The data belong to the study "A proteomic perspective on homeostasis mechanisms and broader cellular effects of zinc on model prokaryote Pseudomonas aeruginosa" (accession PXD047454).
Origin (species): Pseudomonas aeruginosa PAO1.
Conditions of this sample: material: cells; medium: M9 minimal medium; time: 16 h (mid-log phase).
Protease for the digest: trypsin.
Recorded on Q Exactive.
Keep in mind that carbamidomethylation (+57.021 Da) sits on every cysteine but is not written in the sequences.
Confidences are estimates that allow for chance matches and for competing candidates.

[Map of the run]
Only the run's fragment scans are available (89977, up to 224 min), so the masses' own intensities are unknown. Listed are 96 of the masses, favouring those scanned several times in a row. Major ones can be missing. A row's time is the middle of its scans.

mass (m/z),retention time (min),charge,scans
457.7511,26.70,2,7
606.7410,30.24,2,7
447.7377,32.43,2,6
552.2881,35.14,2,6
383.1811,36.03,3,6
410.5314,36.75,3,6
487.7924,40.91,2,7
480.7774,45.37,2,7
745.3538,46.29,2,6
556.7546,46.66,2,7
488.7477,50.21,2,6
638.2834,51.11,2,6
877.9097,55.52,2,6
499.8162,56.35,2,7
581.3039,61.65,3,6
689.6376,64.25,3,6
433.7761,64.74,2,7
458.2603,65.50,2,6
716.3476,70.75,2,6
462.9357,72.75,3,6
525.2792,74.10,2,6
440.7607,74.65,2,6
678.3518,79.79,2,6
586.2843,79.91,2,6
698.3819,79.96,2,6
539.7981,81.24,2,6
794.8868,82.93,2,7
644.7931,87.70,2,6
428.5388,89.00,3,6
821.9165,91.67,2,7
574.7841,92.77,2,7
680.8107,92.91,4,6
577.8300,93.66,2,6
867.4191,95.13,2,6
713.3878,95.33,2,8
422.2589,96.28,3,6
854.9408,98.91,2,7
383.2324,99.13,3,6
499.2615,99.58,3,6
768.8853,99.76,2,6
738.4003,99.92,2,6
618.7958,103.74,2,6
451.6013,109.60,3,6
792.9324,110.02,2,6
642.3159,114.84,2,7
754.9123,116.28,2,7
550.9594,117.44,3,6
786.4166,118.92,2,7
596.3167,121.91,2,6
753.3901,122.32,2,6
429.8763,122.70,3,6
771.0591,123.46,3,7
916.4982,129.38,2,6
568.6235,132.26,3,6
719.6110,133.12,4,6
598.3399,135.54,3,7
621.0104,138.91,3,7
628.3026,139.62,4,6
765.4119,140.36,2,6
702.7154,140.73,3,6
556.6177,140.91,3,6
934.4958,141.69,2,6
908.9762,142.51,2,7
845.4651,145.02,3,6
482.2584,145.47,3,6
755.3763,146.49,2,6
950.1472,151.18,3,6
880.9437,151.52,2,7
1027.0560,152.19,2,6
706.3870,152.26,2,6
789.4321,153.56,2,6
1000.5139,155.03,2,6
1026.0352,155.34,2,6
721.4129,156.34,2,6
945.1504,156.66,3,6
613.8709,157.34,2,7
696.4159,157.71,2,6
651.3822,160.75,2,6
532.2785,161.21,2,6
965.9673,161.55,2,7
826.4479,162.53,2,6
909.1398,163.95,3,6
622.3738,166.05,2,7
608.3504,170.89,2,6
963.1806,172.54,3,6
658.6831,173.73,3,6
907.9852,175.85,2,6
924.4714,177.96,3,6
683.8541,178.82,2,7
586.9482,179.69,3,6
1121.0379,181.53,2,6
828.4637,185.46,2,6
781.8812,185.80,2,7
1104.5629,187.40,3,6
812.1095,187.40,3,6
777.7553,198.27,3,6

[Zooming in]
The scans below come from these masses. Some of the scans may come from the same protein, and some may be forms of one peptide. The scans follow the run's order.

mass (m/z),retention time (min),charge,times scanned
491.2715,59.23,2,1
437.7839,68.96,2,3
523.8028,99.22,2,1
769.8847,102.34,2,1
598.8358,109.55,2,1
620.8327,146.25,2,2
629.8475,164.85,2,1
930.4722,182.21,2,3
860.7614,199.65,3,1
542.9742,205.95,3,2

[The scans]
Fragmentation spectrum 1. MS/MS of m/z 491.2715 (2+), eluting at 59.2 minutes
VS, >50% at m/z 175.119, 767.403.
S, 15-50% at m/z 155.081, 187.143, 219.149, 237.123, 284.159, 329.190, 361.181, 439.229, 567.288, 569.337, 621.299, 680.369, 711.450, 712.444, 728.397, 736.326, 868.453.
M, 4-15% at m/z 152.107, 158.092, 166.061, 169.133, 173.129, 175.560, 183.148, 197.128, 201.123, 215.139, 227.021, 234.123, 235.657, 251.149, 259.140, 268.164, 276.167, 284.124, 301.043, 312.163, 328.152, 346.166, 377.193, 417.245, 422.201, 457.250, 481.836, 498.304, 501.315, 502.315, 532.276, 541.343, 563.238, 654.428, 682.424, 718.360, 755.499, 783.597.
Putative peptide: LTSLQYTR
Chance of being right: 99%
Peak labels: 158.092 (y1-NH3), 173.129 (int. SL-CO), 175.119 (y1), 187.143 (a2), 197.128 (b2-H2O), 201.123 (int. SL), 215.139 (b2), 259.140 (y2-NH3), 276.167 (y2), 284.159 (b3-H2O), 422.201 (y3-NH3), 439.229 (y3), 567.288 (y4), 680.369 (y5), 767.403 (y6), 868.453 (y7)

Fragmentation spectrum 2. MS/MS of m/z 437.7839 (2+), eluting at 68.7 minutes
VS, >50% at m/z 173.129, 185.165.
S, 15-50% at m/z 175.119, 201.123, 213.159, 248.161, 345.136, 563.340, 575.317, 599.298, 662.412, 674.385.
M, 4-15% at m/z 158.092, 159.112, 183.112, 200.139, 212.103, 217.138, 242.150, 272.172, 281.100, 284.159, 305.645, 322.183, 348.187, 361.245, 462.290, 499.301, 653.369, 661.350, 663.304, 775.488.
Putative peptide: VLVTTLTK
Chance of being right: 99%
Peak labels: 173.129 (int. VT-CO), 183.112 (int. VT-H2O), 185.165 (a2), 201.123 (int. VT), 213.159 (b2), 248.161 (y2), 361.245 (y3), 462.290 (y4), 563.340 (y5), 662.412 (y6), 775.488 (y7)

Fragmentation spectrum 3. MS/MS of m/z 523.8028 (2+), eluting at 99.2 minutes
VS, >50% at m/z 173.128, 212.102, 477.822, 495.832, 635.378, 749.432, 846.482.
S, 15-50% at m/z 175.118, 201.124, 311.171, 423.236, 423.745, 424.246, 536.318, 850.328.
Putative peptide: VTPNVIFTR
Chance of being right: 99%
Peak labels: 173.128 (a2), 175.118 (y1), 201.124 (b2), 212.102 (int. PN), 311.171 (int. PNV), 423.236 (y3), 423.745 (y7²⁺), 536.318 (y4), 635.378 (y5), 749.432 (y6), 846.482 (y7)

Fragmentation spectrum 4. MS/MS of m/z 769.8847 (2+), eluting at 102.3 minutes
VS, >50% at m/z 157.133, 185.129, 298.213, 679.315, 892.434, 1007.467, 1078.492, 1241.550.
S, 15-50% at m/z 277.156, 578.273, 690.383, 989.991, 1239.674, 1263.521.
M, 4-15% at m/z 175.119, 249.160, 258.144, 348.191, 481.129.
Putative peptide: AILYADNVTGSMQR
Chance of being right: 99%
Peak labels: 157.133 (a2), 175.119 (y1), 185.129 (b2), 249.160 (int. LY-CO), 258.144 (int. VTG), 277.156 (int. LY), 298.213 (b3), 348.191 (int. LYA), 578.273 (y5), 679.315 (y6), 892.434 (y8), 1007.467 (y9), 1078.492 (y10), 1241.550 (y11)

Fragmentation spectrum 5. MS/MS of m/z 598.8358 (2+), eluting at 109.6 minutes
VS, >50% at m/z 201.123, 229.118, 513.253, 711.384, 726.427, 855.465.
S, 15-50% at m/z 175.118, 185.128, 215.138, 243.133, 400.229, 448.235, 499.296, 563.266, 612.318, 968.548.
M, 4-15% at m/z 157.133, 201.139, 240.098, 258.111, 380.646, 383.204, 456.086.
Putative peptide: DILEGAVVPGAR
Chance of being right: 99%
Peak labels: 175.118 (y1), 201.123 (a2), 215.138 (int. LE-CO), 229.118 (b2), 243.133 (int. LE), 383.204 (y4-NH3), 400.229 (y4), 499.296 (y5), 726.427 (y8), 855.465 (y9), 968.548 (y10)

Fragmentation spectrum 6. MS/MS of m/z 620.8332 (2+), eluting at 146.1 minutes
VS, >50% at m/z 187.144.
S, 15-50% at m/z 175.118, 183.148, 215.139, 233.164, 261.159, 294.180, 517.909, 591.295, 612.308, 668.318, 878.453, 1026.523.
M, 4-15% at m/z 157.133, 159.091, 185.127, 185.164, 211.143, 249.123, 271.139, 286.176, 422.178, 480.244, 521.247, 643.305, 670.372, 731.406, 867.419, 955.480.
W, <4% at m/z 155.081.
Putative peptide: TLAAQLYGEFK
Chance of being right: 99%
Peak labels: 157.133 (int. LA-CO), 185.127 (int. LA), 187.144 (a2), 215.139 (b2), 271.139 (int. AAQ), 286.176 (b3), 294.180 (y2), 480.244 (y4), 643.305 (y5), 867.419 (y7-NH3), 955.480 (y8), 1026.523 (y9)
Probable co-eluting peptide: LFTPIFVCSR/2 at m/z 620.33, with 175.118 (y1), 261.159 (b2), 422.178 (y3), 521.247 (y4), 668.318 (y5), 878.453 (y7)

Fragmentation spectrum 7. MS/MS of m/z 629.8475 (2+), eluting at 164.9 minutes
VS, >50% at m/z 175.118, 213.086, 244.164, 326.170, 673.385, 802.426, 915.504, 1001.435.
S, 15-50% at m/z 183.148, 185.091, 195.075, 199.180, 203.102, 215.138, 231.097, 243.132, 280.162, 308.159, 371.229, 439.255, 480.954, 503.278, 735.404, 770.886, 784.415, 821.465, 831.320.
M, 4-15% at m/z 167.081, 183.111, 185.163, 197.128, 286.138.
Putative peptide: ETLLEAVDQIK
Chance of being right: 99%
Peak labels: 197.128 (int. TL-H2O), 203.102 (a2), 213.086 (b2-H2O), 215.138 (int. TL), 231.097 (b2), 243.132 (int. LE), 286.138 (int. AVD), 326.170 (b3-H2O), 371.229 (y3-NH3), 439.255 (b4-H2O), 503.278 (y4), 673.385 (y6), 784.415 (y7-H2O), 802.426 (y7), 915.504 (y8)

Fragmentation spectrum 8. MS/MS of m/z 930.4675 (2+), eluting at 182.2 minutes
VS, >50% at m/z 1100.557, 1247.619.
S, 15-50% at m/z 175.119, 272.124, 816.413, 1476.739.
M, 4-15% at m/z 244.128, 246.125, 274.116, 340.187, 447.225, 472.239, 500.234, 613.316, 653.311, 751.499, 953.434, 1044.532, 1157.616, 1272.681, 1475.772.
Putative peptide: GDVIDIFPAESDLEAIR
Chance of being right: 90%
Peak labels: 175.119 (y1), 244.128 (a3), 272.124 (b3), 472.239 (a5), 500.234 (b5), 613.316 (b6), 1100.557 (y10), 1247.619 (y11)

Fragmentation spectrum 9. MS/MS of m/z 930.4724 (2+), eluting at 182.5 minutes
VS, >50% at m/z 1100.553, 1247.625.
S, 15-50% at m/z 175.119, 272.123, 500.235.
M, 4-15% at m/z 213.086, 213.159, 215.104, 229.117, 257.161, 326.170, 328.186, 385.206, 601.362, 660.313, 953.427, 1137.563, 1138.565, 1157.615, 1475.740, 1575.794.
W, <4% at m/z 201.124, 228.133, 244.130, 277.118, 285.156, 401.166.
Same precursor as scan 8 and at about the same time. Shared peaks include scan 8's b3, b5, y1, y10 and y11.
Putative peptide: GDVIDIFPAESDLEAIR
Chance of being right: 90%
Peak labels: 175.119 (y1), 201.124 (int. ID-CO), 213.159 (int. VI), 215.104 (int. DV), 229.117 (int. ID), 244.130 (a3), 272.123 (b3), 328.186 (int. DVI), 385.206 (b4), 500.235 (b5), 601.362 (y5), 1100.553 (y10), 1247.625 (y11), 1475.740 (y13)

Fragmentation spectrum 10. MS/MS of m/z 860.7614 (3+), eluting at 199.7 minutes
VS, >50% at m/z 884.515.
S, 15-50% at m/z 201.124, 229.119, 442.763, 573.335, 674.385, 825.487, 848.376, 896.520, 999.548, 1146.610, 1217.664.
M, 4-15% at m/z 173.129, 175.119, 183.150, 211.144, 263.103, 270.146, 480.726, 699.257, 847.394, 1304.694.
Putative peptide: VELFDDEVESLSAFDPLTGEVIR
Chance of being right: 90%
Peak labels: 175.119 (y1), 183.150 (int. PL-CO), 201.124 (a2), 211.144 (int. PL), 229.119 (b2), 263.103 (int. FD), 442.763 (y8²⁺), 573.335 (y5), 674.385 (y6), 848.376 (b7), 884.515 (y8), 999.548 (y9), 1146.610 (y10), 1217.664 (y11), 1304.694 (y12)

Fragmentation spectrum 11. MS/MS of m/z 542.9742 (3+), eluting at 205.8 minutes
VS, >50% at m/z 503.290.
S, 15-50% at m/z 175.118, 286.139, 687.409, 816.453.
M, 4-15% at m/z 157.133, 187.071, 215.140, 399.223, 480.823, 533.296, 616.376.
Putative peptide: ADVLIADIEAIAASVR
Chance of being right: 99%
Peak labels: 175.118 (y1), 187.071 (b2), 286.139 (b3), 399.223 (b4), 503.290 (y5), 616.376 (y6), 687.409 (y7), 816.453 (y8)

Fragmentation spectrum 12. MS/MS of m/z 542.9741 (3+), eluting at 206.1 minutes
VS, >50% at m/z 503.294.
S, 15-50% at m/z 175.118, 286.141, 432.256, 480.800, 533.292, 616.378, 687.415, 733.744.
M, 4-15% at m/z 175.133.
Same precursor as scan 11 and at about the same time. The peaks in common include that scan's b3, y1, y5, y6 and y7.
Putative peptide: ADVLIADIEAIAASVR
Chance of being right: 90%
Peak labels: 175.118 (y1), 286.141 (b3), 432.256 (y4), 503.294 (y5), 616.378 (y6), 687.415 (y7)

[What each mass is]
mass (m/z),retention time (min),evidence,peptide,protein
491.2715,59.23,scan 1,LTSLQYTR,uvrB
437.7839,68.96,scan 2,VLVTTLTK,uvrB
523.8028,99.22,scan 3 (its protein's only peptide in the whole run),VTPNVIFTR,Thioesterase domain-containing protein (Q9I3C8) (rests on one peptide)
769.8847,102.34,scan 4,AILYADNVTGSMQR,uvrB
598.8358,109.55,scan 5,DILEGAVVPGAR,uvrB
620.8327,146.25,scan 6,TLAAQLYGEFK,uvrB
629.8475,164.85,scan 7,ETLLEAVDQIK,uvrB
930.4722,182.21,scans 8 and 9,GDVIDIFPAESDLEAIR,uvrB
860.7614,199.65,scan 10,VELFDDEVESLSAFDPLTGEVIR,uvrB
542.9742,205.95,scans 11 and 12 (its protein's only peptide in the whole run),ADVLIADIEAIAASVR,Probable transcriptional regulator (Q9HYQ4) (rests on one peptide)

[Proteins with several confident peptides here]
- Scans 1, 2, 4, 5, 6, 7, 8, 9 and 10: 8 peptides of UvrABC system protein B (uvrB, P72174). These scans cover residues 67-77, 175-182, 196-235, 253-263, 447-454, 548-561 and 593-604 of its 670 residues.